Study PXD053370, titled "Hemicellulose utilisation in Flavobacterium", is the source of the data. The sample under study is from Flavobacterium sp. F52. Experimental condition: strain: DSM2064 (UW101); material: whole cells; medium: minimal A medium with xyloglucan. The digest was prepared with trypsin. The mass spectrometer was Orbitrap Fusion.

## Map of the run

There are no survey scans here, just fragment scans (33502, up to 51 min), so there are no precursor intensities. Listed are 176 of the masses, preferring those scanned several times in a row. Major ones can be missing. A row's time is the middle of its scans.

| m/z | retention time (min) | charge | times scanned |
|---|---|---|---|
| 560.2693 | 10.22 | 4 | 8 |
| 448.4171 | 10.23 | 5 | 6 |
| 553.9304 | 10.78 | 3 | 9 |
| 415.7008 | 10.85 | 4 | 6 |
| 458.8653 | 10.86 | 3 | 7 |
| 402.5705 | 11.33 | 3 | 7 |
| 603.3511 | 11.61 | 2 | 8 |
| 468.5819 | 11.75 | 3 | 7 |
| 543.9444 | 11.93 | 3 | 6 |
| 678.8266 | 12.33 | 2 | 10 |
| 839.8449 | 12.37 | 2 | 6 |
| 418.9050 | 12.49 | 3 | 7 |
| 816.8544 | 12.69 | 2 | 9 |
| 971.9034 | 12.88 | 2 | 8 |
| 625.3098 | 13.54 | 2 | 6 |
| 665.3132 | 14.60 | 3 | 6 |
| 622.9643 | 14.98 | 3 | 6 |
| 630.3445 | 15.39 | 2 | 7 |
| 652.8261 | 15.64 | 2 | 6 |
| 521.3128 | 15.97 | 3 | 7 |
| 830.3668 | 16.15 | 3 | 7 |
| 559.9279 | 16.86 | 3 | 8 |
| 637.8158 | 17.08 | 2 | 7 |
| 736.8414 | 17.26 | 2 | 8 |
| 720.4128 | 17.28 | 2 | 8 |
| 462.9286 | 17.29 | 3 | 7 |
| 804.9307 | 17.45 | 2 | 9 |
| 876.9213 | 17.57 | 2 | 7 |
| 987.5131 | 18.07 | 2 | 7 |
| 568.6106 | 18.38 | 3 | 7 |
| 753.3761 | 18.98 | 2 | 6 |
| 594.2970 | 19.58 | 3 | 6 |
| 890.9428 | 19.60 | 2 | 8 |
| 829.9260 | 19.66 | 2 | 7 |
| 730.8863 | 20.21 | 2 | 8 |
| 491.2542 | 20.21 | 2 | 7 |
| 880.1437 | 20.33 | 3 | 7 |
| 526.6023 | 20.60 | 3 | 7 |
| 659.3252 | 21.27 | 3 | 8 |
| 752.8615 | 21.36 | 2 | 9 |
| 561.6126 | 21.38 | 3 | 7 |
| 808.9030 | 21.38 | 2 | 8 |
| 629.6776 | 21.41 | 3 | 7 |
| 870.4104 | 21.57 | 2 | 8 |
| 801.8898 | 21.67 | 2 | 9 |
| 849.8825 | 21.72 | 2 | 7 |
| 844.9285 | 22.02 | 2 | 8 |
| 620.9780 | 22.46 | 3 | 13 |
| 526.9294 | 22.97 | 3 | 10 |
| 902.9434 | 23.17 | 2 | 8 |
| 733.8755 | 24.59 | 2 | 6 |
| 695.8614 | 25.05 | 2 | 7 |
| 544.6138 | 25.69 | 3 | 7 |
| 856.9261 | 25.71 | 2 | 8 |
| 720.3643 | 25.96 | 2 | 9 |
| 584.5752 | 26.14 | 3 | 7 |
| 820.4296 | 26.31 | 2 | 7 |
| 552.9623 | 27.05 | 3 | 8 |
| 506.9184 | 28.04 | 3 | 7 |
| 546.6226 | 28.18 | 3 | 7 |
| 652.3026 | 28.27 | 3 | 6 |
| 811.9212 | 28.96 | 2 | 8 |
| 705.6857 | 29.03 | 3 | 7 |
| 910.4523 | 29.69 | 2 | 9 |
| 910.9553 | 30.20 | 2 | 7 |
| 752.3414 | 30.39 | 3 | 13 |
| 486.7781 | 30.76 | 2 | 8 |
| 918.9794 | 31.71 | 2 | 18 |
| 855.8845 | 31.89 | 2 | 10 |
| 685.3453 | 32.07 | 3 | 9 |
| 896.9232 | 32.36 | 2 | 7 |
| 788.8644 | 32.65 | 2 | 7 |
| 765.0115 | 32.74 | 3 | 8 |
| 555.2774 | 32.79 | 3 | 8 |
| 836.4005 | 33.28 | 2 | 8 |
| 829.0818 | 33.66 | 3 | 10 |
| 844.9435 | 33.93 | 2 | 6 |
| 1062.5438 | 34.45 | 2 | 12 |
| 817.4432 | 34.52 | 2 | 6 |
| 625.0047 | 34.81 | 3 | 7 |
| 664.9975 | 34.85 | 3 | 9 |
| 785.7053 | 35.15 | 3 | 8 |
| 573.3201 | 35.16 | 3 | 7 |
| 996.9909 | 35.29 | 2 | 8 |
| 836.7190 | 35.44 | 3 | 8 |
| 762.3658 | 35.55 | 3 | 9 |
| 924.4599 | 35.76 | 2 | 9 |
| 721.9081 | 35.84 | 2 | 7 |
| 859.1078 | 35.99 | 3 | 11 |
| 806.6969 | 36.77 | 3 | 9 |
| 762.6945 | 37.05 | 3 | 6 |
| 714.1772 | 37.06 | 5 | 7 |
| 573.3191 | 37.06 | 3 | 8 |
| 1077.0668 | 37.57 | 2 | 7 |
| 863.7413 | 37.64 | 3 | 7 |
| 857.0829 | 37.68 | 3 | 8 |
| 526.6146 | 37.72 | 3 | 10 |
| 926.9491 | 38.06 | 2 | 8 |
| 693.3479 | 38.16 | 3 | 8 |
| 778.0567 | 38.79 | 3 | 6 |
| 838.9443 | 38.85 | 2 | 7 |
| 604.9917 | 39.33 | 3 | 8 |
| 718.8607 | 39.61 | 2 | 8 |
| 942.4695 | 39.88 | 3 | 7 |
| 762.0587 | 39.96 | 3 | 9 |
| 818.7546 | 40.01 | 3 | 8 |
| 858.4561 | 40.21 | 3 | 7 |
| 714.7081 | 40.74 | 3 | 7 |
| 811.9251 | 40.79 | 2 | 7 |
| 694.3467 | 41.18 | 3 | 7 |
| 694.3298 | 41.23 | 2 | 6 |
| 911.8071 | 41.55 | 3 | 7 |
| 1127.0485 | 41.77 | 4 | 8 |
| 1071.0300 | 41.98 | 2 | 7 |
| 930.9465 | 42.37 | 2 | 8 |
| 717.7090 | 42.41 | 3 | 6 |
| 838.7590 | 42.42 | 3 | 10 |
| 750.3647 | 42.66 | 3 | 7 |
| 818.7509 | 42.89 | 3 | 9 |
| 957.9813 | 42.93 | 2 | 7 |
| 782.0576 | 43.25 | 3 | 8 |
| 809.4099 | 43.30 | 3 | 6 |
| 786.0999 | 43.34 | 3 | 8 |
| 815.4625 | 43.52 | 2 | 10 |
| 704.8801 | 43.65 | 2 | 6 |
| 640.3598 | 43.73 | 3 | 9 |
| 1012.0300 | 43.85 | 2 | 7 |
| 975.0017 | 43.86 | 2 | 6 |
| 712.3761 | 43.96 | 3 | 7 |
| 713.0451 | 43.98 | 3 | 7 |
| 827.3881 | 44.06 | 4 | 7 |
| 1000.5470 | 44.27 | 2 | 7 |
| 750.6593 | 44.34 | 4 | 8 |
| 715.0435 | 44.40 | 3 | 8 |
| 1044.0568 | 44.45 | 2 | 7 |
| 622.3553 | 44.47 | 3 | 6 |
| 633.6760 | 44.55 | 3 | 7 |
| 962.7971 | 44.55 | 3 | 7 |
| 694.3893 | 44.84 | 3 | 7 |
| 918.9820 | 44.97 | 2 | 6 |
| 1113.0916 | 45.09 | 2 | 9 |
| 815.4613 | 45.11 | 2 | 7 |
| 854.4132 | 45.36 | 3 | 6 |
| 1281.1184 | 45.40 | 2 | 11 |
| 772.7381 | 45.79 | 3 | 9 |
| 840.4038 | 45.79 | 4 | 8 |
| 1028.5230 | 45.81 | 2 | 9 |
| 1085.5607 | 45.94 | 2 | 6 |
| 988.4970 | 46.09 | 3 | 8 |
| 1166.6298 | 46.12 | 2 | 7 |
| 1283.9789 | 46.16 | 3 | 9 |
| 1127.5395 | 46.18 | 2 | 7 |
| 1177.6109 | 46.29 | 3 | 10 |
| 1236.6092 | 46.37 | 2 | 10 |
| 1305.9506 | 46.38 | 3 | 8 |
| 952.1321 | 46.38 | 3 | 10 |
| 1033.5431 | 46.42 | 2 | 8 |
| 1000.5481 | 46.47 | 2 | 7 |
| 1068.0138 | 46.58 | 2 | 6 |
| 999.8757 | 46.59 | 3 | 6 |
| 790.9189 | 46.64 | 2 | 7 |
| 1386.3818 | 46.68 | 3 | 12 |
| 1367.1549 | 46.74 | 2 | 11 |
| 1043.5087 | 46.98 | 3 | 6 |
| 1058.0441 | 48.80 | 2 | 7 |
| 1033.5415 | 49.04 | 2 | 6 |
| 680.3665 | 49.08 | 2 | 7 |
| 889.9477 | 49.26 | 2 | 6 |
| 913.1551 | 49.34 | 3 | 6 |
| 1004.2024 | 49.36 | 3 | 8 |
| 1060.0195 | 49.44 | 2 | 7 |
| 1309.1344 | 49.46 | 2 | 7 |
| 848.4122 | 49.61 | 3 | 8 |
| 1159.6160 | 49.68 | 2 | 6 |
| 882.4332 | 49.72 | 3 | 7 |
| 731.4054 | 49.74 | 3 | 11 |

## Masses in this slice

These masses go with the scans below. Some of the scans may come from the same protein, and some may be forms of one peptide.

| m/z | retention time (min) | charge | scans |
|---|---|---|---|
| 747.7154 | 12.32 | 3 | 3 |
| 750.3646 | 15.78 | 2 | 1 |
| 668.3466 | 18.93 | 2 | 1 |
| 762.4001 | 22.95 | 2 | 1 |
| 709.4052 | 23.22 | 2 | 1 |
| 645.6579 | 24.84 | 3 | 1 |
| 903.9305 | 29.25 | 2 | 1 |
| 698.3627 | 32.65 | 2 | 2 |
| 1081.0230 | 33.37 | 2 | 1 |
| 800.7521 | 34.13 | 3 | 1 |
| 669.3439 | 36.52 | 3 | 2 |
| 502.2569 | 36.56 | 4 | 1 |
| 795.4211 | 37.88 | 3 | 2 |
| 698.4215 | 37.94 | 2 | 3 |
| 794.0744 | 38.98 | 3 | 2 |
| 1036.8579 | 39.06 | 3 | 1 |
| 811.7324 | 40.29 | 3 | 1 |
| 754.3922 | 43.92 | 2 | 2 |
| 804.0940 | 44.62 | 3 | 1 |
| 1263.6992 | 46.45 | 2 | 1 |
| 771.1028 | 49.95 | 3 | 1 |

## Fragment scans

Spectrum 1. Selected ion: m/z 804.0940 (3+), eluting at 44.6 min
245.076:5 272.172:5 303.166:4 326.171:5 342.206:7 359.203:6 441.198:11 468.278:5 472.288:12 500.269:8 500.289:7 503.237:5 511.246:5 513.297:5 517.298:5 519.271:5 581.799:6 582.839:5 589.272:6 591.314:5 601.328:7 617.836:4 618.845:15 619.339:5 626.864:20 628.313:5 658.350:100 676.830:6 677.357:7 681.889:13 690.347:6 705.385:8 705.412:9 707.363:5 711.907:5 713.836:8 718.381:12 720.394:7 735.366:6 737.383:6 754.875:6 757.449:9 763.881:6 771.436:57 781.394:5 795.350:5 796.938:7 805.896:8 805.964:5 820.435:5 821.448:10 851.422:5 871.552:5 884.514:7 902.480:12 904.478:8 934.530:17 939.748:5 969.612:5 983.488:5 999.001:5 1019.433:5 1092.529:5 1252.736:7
Best candidate: IINHLETLLDGC[Carbamidomethyl]FLLGELSPR - confident
Assigned peaks: y6+ (658.35) | y7+ (771.44) | b8+ (934.53) | y4+ (472.29) | b7+ (821.45) | y5+ (601.33) | y8+ (884.51) | b6+ (720.39) | b12++ (690.35) | y3+ (359.20) | b13++ (763.88) | b13-H2O++ (754.88) | y2+ (272.17) | b14++ (820.44)

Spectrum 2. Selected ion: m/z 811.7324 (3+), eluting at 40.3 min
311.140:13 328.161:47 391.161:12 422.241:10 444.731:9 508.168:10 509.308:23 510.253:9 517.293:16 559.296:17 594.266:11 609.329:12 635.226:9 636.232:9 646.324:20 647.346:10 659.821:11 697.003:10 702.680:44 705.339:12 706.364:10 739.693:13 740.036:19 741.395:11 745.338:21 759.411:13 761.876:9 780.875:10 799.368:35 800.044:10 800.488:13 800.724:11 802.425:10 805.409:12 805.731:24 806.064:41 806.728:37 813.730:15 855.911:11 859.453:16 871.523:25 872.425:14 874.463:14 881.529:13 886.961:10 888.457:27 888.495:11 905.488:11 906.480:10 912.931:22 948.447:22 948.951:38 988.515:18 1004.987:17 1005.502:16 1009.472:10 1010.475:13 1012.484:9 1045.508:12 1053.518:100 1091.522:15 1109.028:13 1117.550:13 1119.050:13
Best candidate: QAQPIANISYQEAMELSHFGAK - confident
Assigned peaks: y19++ (1053.52) | b3+ (328.16) | y19+++ (702.68) | p-NH3+++ (806.06) | y17++ M+1 (948.95) | y14++ (799.37) | y8+ (888.46) | p-H2O+++ (805.73) | internal PIANI (509.31) | y17++ (948.45) | y16++ (912.93) | y6+ (646.32) | y18++ (1004.99) | y5+ (559.30) | b3-NH3+ (311.14) | y20++ (1117.55) | y7+ (759.41) | y20-NH3++ (1109.03) | b6+ (609.33) | y7-H2O+ (741.40) | b9-H2O+ (905.49) | y15++ (855.91) | y4+ (422.24) | y8++ (444.73) | y9++ (510.25)

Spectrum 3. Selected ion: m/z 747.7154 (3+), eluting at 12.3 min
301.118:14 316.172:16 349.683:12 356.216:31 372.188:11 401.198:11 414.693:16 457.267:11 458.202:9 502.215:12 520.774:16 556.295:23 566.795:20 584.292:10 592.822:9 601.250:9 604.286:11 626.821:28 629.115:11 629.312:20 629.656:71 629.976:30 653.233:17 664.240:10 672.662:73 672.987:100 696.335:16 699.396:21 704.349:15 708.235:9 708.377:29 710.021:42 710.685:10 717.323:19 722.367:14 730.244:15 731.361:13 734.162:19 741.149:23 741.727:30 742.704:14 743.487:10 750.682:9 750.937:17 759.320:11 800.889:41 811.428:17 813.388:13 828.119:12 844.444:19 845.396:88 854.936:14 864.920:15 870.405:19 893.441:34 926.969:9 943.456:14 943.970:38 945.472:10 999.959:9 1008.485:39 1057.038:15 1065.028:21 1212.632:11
Best candidate: LIETGKGEPNATGKPQTENEK - fairly confident
Assigned peaks: y7+ (845.40) | y20+++ (710.02) | b3+ (356.22) | b7+ (699.40) | y18+++ (629.31) | b16++ (811.43) | y7-NH3++ (414.69) | y18++ (943.46) | y4-NH3+ (502.22) | y3-H2O+ (372.19) | b4+ (457.27)

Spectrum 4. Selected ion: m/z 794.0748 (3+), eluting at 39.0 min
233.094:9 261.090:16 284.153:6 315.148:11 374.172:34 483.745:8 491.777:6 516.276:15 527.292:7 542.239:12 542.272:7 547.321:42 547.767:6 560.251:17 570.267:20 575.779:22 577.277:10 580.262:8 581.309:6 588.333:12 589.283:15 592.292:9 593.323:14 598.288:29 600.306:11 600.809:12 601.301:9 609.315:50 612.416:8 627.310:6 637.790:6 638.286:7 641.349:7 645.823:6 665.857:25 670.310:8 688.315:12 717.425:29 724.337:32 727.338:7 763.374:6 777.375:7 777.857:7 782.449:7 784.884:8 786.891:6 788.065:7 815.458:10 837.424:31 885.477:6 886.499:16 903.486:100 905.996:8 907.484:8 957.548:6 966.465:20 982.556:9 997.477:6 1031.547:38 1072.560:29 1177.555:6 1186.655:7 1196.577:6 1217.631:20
Best candidate: not identified

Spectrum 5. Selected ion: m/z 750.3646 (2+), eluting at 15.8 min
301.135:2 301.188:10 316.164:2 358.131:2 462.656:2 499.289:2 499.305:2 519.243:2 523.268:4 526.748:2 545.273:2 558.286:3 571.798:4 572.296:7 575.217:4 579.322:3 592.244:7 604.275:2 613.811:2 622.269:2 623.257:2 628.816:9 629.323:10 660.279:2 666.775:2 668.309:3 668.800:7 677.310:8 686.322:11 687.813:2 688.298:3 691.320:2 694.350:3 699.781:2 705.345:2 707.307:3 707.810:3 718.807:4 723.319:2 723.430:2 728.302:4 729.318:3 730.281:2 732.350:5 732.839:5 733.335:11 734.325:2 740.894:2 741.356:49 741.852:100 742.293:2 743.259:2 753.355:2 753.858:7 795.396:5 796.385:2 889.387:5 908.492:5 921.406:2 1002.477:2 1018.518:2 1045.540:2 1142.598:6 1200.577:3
Best candidate: QDNPHLTDRFEK - confident
Assigned peaks: p-NH3++ (741.85) | p-H2O++ (741.36) | y10++ M+1 (629.32) | y10++ (628.82) | b11++ (677.31) | b5+ (592.24) | b11-NH3++ (668.80) | y9+ (1142.60) | y7+ (908.49) | y6+ (795.40) | b5-NH3+ (575.22) | y9++ (571.80) | y8++ (523.27) | b11-H2O++ (668.31) | y5+ (694.35) | y4+ (579.32) | b6-NH3+ (688.30) | b3+ (358.13) | y8+ (1045.54) | b8+ (921.41) | b10-NH3++ (604.28) | b6+ (705.35)

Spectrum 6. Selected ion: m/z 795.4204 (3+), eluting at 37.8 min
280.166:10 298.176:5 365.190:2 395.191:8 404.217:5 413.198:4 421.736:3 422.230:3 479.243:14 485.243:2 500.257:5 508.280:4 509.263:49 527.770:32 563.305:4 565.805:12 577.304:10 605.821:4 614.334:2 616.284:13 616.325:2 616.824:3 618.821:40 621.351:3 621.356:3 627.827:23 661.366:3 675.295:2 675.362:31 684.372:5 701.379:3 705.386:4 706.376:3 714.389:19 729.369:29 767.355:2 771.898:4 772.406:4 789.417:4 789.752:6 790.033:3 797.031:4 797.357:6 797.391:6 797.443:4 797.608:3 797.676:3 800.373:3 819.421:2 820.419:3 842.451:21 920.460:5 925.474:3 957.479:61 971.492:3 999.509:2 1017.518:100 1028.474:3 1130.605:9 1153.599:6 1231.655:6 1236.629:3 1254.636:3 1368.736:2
Best candidate: RAEAGMIIDPVTLPTNSTIADAK - confident
Assigned peaks: y10+ (1017.52) | b9+ (957.48) | y10++ (509.26) | b12-H2O++ (618.82) | b10++ (527.77) | b13-H2O++ (675.36) | b7+ (729.37) | b12++ (627.83) | b8+ (842.45) | y14++ (714.39) | b9++ (479.24) | b6+ (616.28) | y11++ (565.81) | b11++ (577.30) | internal PVT-H2O (280.17) | y11+ (1130.61) | y12+ (1231.66) | b11+ (1153.60) | p-NH3+++ (789.75) | internal PVT (298.18) | y10-H2O++ (500.26) | b13++ (684.37) | y9+ (920.46) | y4+ (404.22) | y15++ M+1 (772.41) | y7+ (705.39) | y15++ (771.90) | p-H2O+++ (789.42) | a7+ (701.38) | b8++ (421.74) | b18-H2O++ (925.47) | y12++ M+1 (616.82) | b12-H2O+ (1236.63) | b12+ (1254.64) | y10-H2O+ (999.51) | b7++ (365.19) | y8+ (819.42) | b5+ (485.24) | y12++ (616.33)

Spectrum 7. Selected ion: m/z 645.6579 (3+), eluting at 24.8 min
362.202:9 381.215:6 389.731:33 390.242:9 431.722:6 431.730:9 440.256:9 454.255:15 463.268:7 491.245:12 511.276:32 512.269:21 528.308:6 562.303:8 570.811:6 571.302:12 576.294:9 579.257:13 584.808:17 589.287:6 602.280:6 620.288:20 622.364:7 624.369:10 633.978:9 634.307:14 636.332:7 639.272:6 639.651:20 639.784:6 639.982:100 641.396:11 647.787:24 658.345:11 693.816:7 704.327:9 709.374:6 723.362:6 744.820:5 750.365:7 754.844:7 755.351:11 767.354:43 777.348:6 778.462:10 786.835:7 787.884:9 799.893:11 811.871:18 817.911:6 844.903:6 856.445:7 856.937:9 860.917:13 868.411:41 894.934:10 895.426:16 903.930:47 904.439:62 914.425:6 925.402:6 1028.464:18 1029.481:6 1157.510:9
Best candidate: KALNTLHENFFEENTK - confident
Assigned peaks: p-NH3+++ (639.98) | y15++ M+1 (904.44) | y15++ (903.93) | y6+ (767.35) | y14++ (868.41) | b7++ (389.73) | b9++ (511.28) | y10++ (647.79) | y5+ (620.29) | p-H2O+++ (639.65) | y13++ (811.87) | y8+ (1028.46) | b10++ (584.81) | y15-NH3++ (895.43) | b8++ (454.26) | y9++ (579.26) | y4+ (491.25) | b11++ (658.35) | y12++ M+1 (755.35) | b6+ (641.40) | b6-NH3+ (624.37) | b7+ (778.46) | b15++ (894.93) | y11++ (704.33) | y3+ (362.20) | b10-NH3++ (576.29) | y9+ (1157.51) | y12++ (754.84) | b5+ (528.31) | y5-H2O+ (602.28) | b7-NH3++ (381.22) | y10-NH3++ (639.27) | y7+ (914.43)

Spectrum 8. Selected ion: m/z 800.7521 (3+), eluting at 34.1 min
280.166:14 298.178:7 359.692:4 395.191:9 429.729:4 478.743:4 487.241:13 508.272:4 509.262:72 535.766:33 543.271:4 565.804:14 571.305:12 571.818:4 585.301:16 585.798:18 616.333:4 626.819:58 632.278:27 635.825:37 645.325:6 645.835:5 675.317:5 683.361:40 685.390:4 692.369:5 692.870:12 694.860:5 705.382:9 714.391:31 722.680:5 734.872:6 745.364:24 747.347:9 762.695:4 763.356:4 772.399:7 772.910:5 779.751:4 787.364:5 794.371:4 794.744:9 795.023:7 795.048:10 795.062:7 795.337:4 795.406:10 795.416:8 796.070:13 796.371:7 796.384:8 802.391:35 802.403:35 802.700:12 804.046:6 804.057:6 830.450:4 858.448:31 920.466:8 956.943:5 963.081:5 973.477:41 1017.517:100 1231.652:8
Compared with scan 6, the neutral mass is about 16.00 Da heavier. Shared peaks include that scan's y7+, y9+, y10+, y10++, y11++, y12+, y12++ and y14++. Moved by the same mass, divided by the ion's charge: that scan's b6+ to 632.28, b7+ to 745.36, b8+ to 858.45, b8++ to 429.73, b9+ to 973.48.
Best candidate: RAEAGM[Oxidation]IIDPVTLPTNSTIADAK - fairly confident
Assigned peaks: y10+ (1017.52) | y10++ (509.26) | b12-H2O++ (626.82) | b9+ (973.48) | b13-H2O++ (683.36) | b12++ (635.83) | y8-NH3+ (802.39) | b10++ (535.77) | b8+ (858.45) | y14++ (714.39) | b6+ (632.28) | b7+ (745.36) | b11++ M+1 (585.80) | b11++ (585.30) | internal PVT-H2O (280.17) | y11++ (565.80) | b9++ (487.24) | p-H2O+++ (794.74) | y7+ (705.38) | y9+ (920.47) | y12+ (1231.65) | internal PVT (298.18) | b13++ (692.37) | y12++ (616.33) | a8+ (830.45) | b8++ (429.73)

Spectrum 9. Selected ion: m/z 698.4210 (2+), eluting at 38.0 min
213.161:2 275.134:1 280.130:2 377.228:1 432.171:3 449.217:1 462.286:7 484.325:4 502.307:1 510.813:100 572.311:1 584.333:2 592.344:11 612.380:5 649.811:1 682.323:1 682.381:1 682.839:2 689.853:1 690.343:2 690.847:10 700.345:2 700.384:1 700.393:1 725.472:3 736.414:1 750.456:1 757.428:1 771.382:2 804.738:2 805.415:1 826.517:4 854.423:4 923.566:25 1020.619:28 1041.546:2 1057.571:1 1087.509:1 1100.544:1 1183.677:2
Best candidate: VLYPPTIQPVLR - confident
Assigned peaks: y9++ (510.81) | y9+ (1020.62) | y8+ (923.57) | y10++ (592.34) | y8++ (462.29) | y5+ (612.38) | y7+ (826.52) | y4+ (484.33) | y6+ (725.47) | y10+ (1183.68) | b2+ (213.16) | y9-NH3++ (502.31)

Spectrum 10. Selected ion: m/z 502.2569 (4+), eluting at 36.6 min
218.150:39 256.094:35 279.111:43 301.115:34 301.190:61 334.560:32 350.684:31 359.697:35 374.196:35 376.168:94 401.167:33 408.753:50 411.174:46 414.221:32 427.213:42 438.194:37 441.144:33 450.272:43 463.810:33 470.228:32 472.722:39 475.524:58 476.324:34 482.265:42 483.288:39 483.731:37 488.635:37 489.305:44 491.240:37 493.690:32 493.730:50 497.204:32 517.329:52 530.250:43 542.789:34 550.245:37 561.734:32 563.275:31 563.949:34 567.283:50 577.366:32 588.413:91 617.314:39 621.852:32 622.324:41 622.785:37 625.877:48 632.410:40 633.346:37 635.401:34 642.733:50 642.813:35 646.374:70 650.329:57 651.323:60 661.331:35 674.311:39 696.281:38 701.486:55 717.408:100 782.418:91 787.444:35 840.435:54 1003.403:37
Best candidate: AAANDESFREVVAEIEKK - fairly confident
Assigned peaks: y6+ (717.41) | y13++ (782.42) | y5+ (646.37) | y4+ (517.33) | b9-H2O++ (472.72)

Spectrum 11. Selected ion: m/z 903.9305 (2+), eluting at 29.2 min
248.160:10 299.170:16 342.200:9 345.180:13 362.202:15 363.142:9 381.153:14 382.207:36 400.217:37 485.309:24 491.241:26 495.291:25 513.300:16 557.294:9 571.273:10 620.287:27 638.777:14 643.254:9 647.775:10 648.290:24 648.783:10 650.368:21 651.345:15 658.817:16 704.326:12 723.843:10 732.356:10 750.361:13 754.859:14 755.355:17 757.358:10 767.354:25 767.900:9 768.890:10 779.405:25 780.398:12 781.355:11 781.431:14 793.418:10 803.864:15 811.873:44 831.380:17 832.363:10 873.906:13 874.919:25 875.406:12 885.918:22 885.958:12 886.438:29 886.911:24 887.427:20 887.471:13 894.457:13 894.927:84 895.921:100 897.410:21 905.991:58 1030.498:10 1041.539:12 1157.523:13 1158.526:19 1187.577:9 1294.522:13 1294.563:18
Compared with scan 7, the neutral mass is about 128.11 Da lighter. The peaks in common include scan 7's y3+, y4+, y5+, y6+, y11++, y12++ and y13++. Shifted by that mass: scan 7's b6+ to 513.30 (b5+ here), b7+ to 650.37 (b6+ here).
Best candidate: ALNTLHENFFEENTK - confident
Assigned peaks: p-H2O++ (894.93) | y13++ (811.87) | b4+ (400.22) | b4-H2O+ (382.21) | y5+ (620.29) | y4+ (491.24) | b5-H2O+ (495.29) | b7+ (779.41) | y6+ (767.35) | a5+ (485.31) | b6+ (650.37) | y10+ (1294.56) | y12++ M+1 (755.36) | b11++ (658.82) | b5+ (513.30) | b3+ (299.17) | y3+ (362.20) | internal HEN (381.15) | y10-H2O++ (638.78) | y12++ (754.86) | y3-NH3+ (345.18) | y11++ (704.33) | y2+ (248.16) | internal HEN-H2O (363.14) | b10+ (1187.58)

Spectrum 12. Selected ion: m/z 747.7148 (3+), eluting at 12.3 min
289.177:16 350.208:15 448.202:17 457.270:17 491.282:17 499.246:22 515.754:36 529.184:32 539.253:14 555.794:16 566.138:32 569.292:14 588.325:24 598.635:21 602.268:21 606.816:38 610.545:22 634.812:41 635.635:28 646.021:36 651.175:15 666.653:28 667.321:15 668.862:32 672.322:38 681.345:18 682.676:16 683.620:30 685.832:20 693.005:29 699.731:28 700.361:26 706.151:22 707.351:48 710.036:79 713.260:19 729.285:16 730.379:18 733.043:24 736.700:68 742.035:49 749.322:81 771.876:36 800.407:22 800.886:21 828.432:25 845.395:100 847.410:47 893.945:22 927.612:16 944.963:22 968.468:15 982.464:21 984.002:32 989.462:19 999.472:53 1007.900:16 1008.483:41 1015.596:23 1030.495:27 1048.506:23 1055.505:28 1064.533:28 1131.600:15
Best candidate: LIETGKGEPNATGKPQTENEK - fairly confident
Assigned peaks: y7+ (845.40) | y19-NH3++ (999.47) | p-NH3+++ (742.04) | y13++ (707.35) | y9++ (515.75) | y14++ (771.88) | y20-H2O++ (1055.51) | y20++ (1064.53) | b8+ (828.43) | y5-H2O+ (602.27) | b4+ (457.27) | b11++ (555.79) | b7++ (350.21)

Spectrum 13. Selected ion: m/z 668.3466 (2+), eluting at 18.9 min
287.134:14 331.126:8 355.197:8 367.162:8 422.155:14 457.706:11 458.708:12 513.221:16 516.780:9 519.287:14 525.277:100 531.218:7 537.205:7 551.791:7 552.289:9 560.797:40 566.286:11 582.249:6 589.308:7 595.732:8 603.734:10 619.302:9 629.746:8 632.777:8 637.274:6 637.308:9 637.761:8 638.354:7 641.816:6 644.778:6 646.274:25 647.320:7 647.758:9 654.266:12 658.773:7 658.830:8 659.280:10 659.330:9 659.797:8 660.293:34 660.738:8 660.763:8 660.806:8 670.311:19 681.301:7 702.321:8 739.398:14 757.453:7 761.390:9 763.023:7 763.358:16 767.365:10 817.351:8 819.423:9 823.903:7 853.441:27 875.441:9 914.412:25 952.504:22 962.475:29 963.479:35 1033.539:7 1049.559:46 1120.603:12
Best candidate: TNAPVNTITYNK - confident
Assigned peaks: y4+ (525.28) | y9+ (1049.56) | y10++ (560.80) | y7+ (853.44) | y8+ (952.50) | b3+ (287.13) | y6+ (739.40) | y10+ (1120.60) | y9-NH3++ (516.78) | y10-NH3++ (552.29) | b4-NH3+ (367.16) | y10-H2O++ (551.79) | y5+ (638.35)

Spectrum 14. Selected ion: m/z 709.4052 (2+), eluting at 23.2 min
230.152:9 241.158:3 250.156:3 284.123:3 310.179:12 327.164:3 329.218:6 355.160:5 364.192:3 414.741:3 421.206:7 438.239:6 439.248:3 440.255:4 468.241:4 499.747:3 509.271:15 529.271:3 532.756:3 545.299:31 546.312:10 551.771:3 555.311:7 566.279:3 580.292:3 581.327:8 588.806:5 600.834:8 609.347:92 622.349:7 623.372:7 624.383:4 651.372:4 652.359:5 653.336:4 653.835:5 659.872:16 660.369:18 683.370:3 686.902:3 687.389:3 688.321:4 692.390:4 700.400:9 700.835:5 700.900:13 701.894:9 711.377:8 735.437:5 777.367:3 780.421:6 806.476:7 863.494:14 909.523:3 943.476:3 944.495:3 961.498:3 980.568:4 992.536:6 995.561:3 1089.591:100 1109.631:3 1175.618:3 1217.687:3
Best candidate: VTKPEGALLAQYK - confident
Assigned peaks: y10+ (1089.59) | y11++ (609.35) | y10++ (545.30) | y12++ M+1 (660.37) | y12++ (659.87) | y4+ (509.27) | y8+ (863.49) | p-NH3++ (700.90) | y2+ (310.18) | b11-NH3++ (546.31) | p-H2O++ (700.40) | y11-NH3++ (600.83) | internal PEGALL (581.33) | y5+ (622.35) | y7+ (806.48) | b5+ (555.31) | y3-NH3+ (421.21) | y9+ (992.54) | b3+ (329.22) | y3+ (438.24) | internal PEGA (355.16) | y6+ (735.44) | internal PEGAL (468.24) | b10+ (980.57) | internal PEG (284.12) | y11+ (1217.69) | b7+ (683.37)

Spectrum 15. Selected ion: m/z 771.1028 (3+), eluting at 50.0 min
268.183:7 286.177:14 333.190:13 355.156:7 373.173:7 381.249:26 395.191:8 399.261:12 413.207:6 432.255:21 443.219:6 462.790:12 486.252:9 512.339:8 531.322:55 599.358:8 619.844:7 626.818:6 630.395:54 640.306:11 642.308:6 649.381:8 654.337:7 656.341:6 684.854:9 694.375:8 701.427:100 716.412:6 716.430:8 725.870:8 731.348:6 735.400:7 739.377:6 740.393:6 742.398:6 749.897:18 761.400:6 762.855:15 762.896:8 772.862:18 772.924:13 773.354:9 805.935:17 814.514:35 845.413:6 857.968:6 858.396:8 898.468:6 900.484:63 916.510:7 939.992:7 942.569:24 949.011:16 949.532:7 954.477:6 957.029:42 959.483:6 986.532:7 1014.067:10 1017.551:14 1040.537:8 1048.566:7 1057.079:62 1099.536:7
Best candidate: VVSIISDKVNQGEQIAVVVSAR - confident
Assigned peaks: y7+ (701.43) | y17++ (900.48) | y20++ (1057.08) | y5+ (531.32) | y6+ (630.40) | y18++ (957.03) | y8+ (814.51) | b4-H2O+ (381.25) | y9+ (942.57) | y4+ (432.26) | b15++ (805.94) | b3+ (286.18) | y3+ (333.19) | b4+ (399.26) | y9-H2O++ (462.79) | b5+ (512.34) | y20-NH3++ (1048.57) | y12-H2O++ (619.84) | y14++ (735.40) | b14-H2O++ (740.39)

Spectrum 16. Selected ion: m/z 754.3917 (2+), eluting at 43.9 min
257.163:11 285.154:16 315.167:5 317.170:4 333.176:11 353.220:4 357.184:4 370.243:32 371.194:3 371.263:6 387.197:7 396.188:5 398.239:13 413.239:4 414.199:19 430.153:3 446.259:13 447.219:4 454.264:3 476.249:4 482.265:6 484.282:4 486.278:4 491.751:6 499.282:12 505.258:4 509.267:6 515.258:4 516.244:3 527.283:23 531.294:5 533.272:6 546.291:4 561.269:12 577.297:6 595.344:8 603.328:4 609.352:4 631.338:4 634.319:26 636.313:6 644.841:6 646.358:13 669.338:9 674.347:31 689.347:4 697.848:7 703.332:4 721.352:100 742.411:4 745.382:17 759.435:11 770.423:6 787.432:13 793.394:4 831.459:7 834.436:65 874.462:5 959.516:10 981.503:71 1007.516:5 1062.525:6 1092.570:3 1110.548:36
Best candidate: LGGGLEFISGMLEGK - confident
Assigned peaks: y7+ (721.35) | y9+ (981.50) | y8+ (834.44) | y10+ (1110.55) | a5+ (370.24) | b7+ (674.35) | y6+ (634.32) | b6+ (527.28) | p-H2O++ (745.38) | b4+ (285.15) | b8+ (787.43) | b5+ (398.24) | a7+ (646.36) | y4+ (446.26) | a6+ (499.28) | a8+ (759.44) | y3+ (333.18) | y13++ (669.34) | y14++ (697.85) | b6-H2O+ (509.27) | y5+ (577.30) | b11+ (1062.53) | b9+ (874.46) | y3-H2O+ (315.17) | internal GLEF (447.22)

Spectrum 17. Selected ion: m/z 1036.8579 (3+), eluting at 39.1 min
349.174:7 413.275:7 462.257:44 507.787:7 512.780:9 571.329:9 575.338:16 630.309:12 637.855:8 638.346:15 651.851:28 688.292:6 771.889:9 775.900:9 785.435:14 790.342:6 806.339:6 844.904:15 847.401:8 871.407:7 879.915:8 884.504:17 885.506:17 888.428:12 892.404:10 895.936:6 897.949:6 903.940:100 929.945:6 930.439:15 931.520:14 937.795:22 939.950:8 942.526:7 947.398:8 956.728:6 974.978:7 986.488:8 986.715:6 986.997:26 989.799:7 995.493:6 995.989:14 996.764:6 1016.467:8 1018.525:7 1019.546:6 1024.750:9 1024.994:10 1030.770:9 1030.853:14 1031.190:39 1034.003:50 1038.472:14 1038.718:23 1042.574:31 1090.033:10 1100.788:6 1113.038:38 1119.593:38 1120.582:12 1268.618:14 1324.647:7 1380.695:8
Best candidate: SLVIKDEVGTPYPC[Carbamidomethyl]ESTITSDQLILDSK - fairly confident
Assigned peaks: y16++ (903.94) | y18++ (1034.00) | y4+ (462.26) | p-NH3+++ (1031.19) | y10+ (1119.59) | y20++ (1113.04) | b10+ (1042.57) | b12++ (651.85) | b18-NH3++ (987.00) | b8+ M+1 (885.51) | b8+ (884.50) | y5+ (575.34) | b17-NH3++ (930.44) | b15++ (844.90) | p-H2O+++ (1030.85) | b18++ M+1 (995.99) | y8+ (931.52) | b7+ (785.44) | b16++ (888.43) | y18-H2O++ (1024.99) | b10-H2O++ (512.78) | b14-NH3++ (771.89) | b18-H2O++ (986.49) | b25++ (1380.70) | b16-NH3++ (879.92) | y9+ (1018.53) | b4+ (413.28) | y3+ (349.17) | b18++ (995.49) | b17-H2O++ (929.95) | internal PC[Carbamidomethyl]ESTI (688.29)

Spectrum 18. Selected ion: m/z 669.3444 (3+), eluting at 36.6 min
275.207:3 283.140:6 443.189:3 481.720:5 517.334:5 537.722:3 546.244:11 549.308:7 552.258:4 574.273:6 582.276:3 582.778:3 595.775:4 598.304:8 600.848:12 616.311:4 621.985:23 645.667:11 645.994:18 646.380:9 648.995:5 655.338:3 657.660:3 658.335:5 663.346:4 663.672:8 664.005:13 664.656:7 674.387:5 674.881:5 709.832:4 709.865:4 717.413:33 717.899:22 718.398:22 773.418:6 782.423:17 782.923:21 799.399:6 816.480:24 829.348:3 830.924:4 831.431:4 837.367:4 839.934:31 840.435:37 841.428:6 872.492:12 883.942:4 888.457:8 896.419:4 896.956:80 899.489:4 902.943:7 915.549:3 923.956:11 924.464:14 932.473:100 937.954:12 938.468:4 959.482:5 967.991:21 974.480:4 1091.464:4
The same neutral mass as scan 10, at another charge and at about the same time. The peaks in common include scan 10's y4+, y5+, y6+ and y13++.
Best candidate: AAANDESFREVVAEIEKK - confident
Assigned peaks: y16++ (932.47) | y15++ (896.96) | y14++ M+1 (840.44) | y6+ (717.41) | y14++ (839.93) | y7+ (816.48) | y16+++ (621.99) | y12++ M+1 (718.40) | y12++ (717.90) | y17++ (967.99) | y13++ M+1 (782.92) | y13++ (782.42) | y16-NH3++ M+1 (924.46) | p-NH3+++ M+1 (664.01) | y10++ (600.85) | y17+++ (645.67) | b10++ (546.24) | y16-NH3++ (923.96) | y5+ (646.38) | y15+++ (598.30) | p-NH3+++ (663.67) | y13-H2O++ (773.42) | y4+ (517.33) | y11++ (674.39) | b9++ (481.72) | y17-NH3++ (959.48) | y14-H2O++ M+1 (831.43) | p-H2O+++ (663.35) | b11++ (595.78) | b10+ (1091.46) | y14-H2O++ (830.92) | y2+ (275.21) | b10-NH3++ (537.72) | y8+ (915.55) | b5+ (443.19)

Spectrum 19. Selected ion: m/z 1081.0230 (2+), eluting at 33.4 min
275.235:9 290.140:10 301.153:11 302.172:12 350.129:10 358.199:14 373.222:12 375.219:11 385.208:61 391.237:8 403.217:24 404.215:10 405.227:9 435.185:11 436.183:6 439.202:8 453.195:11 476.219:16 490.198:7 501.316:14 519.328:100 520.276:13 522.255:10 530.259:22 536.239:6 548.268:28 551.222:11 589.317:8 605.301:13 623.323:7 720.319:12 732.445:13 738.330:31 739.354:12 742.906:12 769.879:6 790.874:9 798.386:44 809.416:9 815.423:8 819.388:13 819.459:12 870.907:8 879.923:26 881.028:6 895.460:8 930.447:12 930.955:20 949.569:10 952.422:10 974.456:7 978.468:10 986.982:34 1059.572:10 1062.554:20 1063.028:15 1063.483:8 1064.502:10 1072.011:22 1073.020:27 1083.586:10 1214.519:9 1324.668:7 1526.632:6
Best candidate: STLTYGDVDFDQSNVPFKK - confident
Assigned peaks: y4+ (519.33) | b4-H2O+ (385.21) | y14++ (798.39) | y17++ (986.98) | b7+ (738.33) | b5-H2O+ (548.27) | y15++ (879.92) | b4+ (403.22) | p-H2O++ (1072.01) | y9+ (1062.55) | y16++ M+1 (930.96) | y4-H2O+ (501.32) | b8-H2O+ (819.39) | b6-H2O+ (605.30) | y6+ (732.45) | internal PFK (373.22) | b7-H2O+ (720.32) | b3+ (302.17) | y7+ (819.46) | y16++ (930.45) | internal YGDV (435.19) | b9+ (952.42) | y17-NH3++ (978.47) | b11+ (1214.52) | y15-H2O++ (870.91) | y11+ (1324.67) | y13++ (769.88) | b14-NH3+ (1526.63)

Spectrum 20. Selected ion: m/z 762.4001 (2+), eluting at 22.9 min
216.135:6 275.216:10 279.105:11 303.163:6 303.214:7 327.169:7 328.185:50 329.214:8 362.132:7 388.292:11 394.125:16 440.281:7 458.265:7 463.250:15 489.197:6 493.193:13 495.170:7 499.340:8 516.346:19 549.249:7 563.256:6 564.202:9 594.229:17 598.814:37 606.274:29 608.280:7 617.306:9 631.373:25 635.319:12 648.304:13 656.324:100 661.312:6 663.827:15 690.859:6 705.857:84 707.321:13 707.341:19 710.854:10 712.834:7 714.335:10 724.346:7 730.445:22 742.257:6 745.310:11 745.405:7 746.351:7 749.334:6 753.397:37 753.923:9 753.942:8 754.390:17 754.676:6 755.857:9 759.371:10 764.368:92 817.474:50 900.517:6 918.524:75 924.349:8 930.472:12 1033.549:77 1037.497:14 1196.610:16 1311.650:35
Best candidate: IVDYDTSVDQLKK - confident
Assigned peaks: y11++ (656.32) | y12++ (705.86) | y9+ (1033.55) | y8+ (918.52) | b3+ (328.19) | y7+ (817.47) | y10++ (598.81) | p-H2O++ (753.40) | y11+ (1311.65) | b5+ (606.27) | y5+ (631.37) | y6+ (730.45) | y4+ (516.35) | y10+ (1196.61) | internal DYD (394.13) | b6+ (707.32) | internal VDYD (493.19) | y3+ (388.29) | internal DYDT (495.17) | y8-H2O+ (900.52)

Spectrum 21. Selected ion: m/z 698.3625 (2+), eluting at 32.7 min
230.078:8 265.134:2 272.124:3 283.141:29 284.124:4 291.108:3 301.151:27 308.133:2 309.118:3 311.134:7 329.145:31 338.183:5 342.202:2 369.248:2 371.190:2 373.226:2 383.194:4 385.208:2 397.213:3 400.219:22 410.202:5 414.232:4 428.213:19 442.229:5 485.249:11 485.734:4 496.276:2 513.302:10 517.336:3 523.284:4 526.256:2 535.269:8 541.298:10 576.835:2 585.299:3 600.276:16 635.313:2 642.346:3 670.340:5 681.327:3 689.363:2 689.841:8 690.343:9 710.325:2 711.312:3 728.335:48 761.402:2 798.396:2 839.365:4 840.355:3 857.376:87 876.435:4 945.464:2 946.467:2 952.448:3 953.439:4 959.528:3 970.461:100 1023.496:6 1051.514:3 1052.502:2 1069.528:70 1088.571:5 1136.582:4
Best candidate: KMIFDEDGISLK - fairly confident
Assigned peaks: p-NH3++ M+1 (690.34) | p-NH3++ (689.84) | y9+ (1023.50) | y8+ (876.44) | y10+ (1136.58) | y5+ (517.34) | y7+ (761.40) | p-H2O++ (689.36) | b3+ (373.23)
Likely co-fragmented peptide: GDGVVLEQDFYR (2+, m/z 699.34): b3+ (230.08) | b4+ (329.15) | y2+ (338.18) | b5+ (428.21) | y3+ (485.25) | b6+ (541.30) | y4+ (600.28) | b7+ (670.34) | y5+ (728.34) | b8+ (798.40) | y6+ (857.38) | y7+ (970.46) | y8+ (1069.53)

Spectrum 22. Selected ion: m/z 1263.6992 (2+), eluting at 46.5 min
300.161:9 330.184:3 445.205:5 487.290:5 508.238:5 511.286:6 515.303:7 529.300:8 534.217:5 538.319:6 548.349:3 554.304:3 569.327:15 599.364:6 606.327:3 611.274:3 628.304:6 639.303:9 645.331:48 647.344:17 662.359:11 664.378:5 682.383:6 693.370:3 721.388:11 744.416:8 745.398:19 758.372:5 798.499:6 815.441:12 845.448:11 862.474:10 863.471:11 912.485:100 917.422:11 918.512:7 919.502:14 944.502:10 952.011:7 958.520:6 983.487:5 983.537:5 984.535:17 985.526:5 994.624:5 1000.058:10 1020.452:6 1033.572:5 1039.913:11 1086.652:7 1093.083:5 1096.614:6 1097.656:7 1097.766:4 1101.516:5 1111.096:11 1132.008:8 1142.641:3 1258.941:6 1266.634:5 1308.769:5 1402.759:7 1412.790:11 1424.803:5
Best candidate: SSLGLAYGLGLADLVLAPAVPSNTAR - fairly confident
Assigned peaks: y9+ (912.49) | y6+ (645.33) | b10+ (919.50) | y8+ (815.44) | b15-H2O+ (1412.79) | b9+ (862.47) | b6+ (529.30) | y6-NH3+ (628.30) | y11+ (1096.61) | b6-H2O+ (511.29) | y10+ (983.54) | y13+ (1308.77) | y3-NH3+ (330.18)

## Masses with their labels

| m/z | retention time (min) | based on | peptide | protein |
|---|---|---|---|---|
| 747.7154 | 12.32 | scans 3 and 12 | LIETGKGEPNATGKPQTENEK | - |
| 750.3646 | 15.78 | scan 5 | QDNPHLTDRFEK | - |
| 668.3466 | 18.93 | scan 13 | TNAPVNTITYNK | RNA polymerase Rpb6 (A0A1G5GU61) |
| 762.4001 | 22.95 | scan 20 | IVDYDTSVDQLKK | - |
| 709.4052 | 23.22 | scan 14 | VTKPEGALLAQYK | - |
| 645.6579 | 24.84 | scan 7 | KALNTLHENFFEENTK | Bifunctional aspartokinase/homoserine dehydrogenase 1 (A0AAC9CX52) |
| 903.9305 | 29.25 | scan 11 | ALNTLHENFFEENTK | Bifunctional aspartokinase/homoserine dehydrogenase 1 (A0AAC9CX52) |
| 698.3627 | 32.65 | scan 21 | KMIFDEDGISLK | Bifunctional aspartokinase/homoserine dehydrogenase 1 (A0AAC9CX52) |
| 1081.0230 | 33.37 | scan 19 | STLTYGDVDFDQSNVPFKK | - |
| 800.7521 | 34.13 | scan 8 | RAEAGM[Oxidation]IIDPVTLPTNSTIADAK | - |
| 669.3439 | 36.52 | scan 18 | AAANDESFREVVAEIEKK | Bifunctional aspartokinase/homoserine dehydrogenase 1 (A0AAC9CX52) |
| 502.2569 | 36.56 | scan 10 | AAANDESFREVVAEIEKK | Bifunctional aspartokinase/homoserine dehydrogenase 1 (A0AAC9CX52) |
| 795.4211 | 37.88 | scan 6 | RAEAGMIIDPVTLPTNSTIADAK | - |
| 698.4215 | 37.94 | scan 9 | VLYPPTIQPVLR | Bifunctional aspartokinase/homoserine dehydrogenase 1 (A0AAC9CX52) |
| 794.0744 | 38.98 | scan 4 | unlabelled | - |
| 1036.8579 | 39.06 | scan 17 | SLVIKDEVGTPYPC[Carbamidomethyl]ESTITSDQLILDSK | - |
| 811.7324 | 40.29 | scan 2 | QAQPIANISYQEAMELSHFGAK | Bifunctional aspartokinase/homoserine dehydrogenase 1 (A0AAC9CX52) |
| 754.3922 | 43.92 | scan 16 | LGGGLEFISGMLEGK | - |
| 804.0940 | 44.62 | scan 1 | IINHLETLLDGC[Carbamidomethyl]FLLGELSPR | Bifunctional aspartokinase/homoserine dehydrogenase 1 (A0AAC9CX52) |
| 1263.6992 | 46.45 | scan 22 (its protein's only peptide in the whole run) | SSLGLAYGLGLADLVLAPAVPSNTAR | Divalent anion:Na+ symporter, DASS family (A0ABY0M441) (rests on one peptide) |
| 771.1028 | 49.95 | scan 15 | VVSIISDKVNQGEQIAVVVSAR | - |

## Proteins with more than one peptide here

- Scans 1, 2, 7, 9, 10, 11, 18 and 21: 7 peptides of Bifunctional aspartokinase/homoserine dehydrogenase 1 (thrA_1, A0AAC9CX52, Flavobacterium anhuiense). These scans cover residues 54-71, 95-115, 241-274, 449-464 and 509-520 of its 815 residues.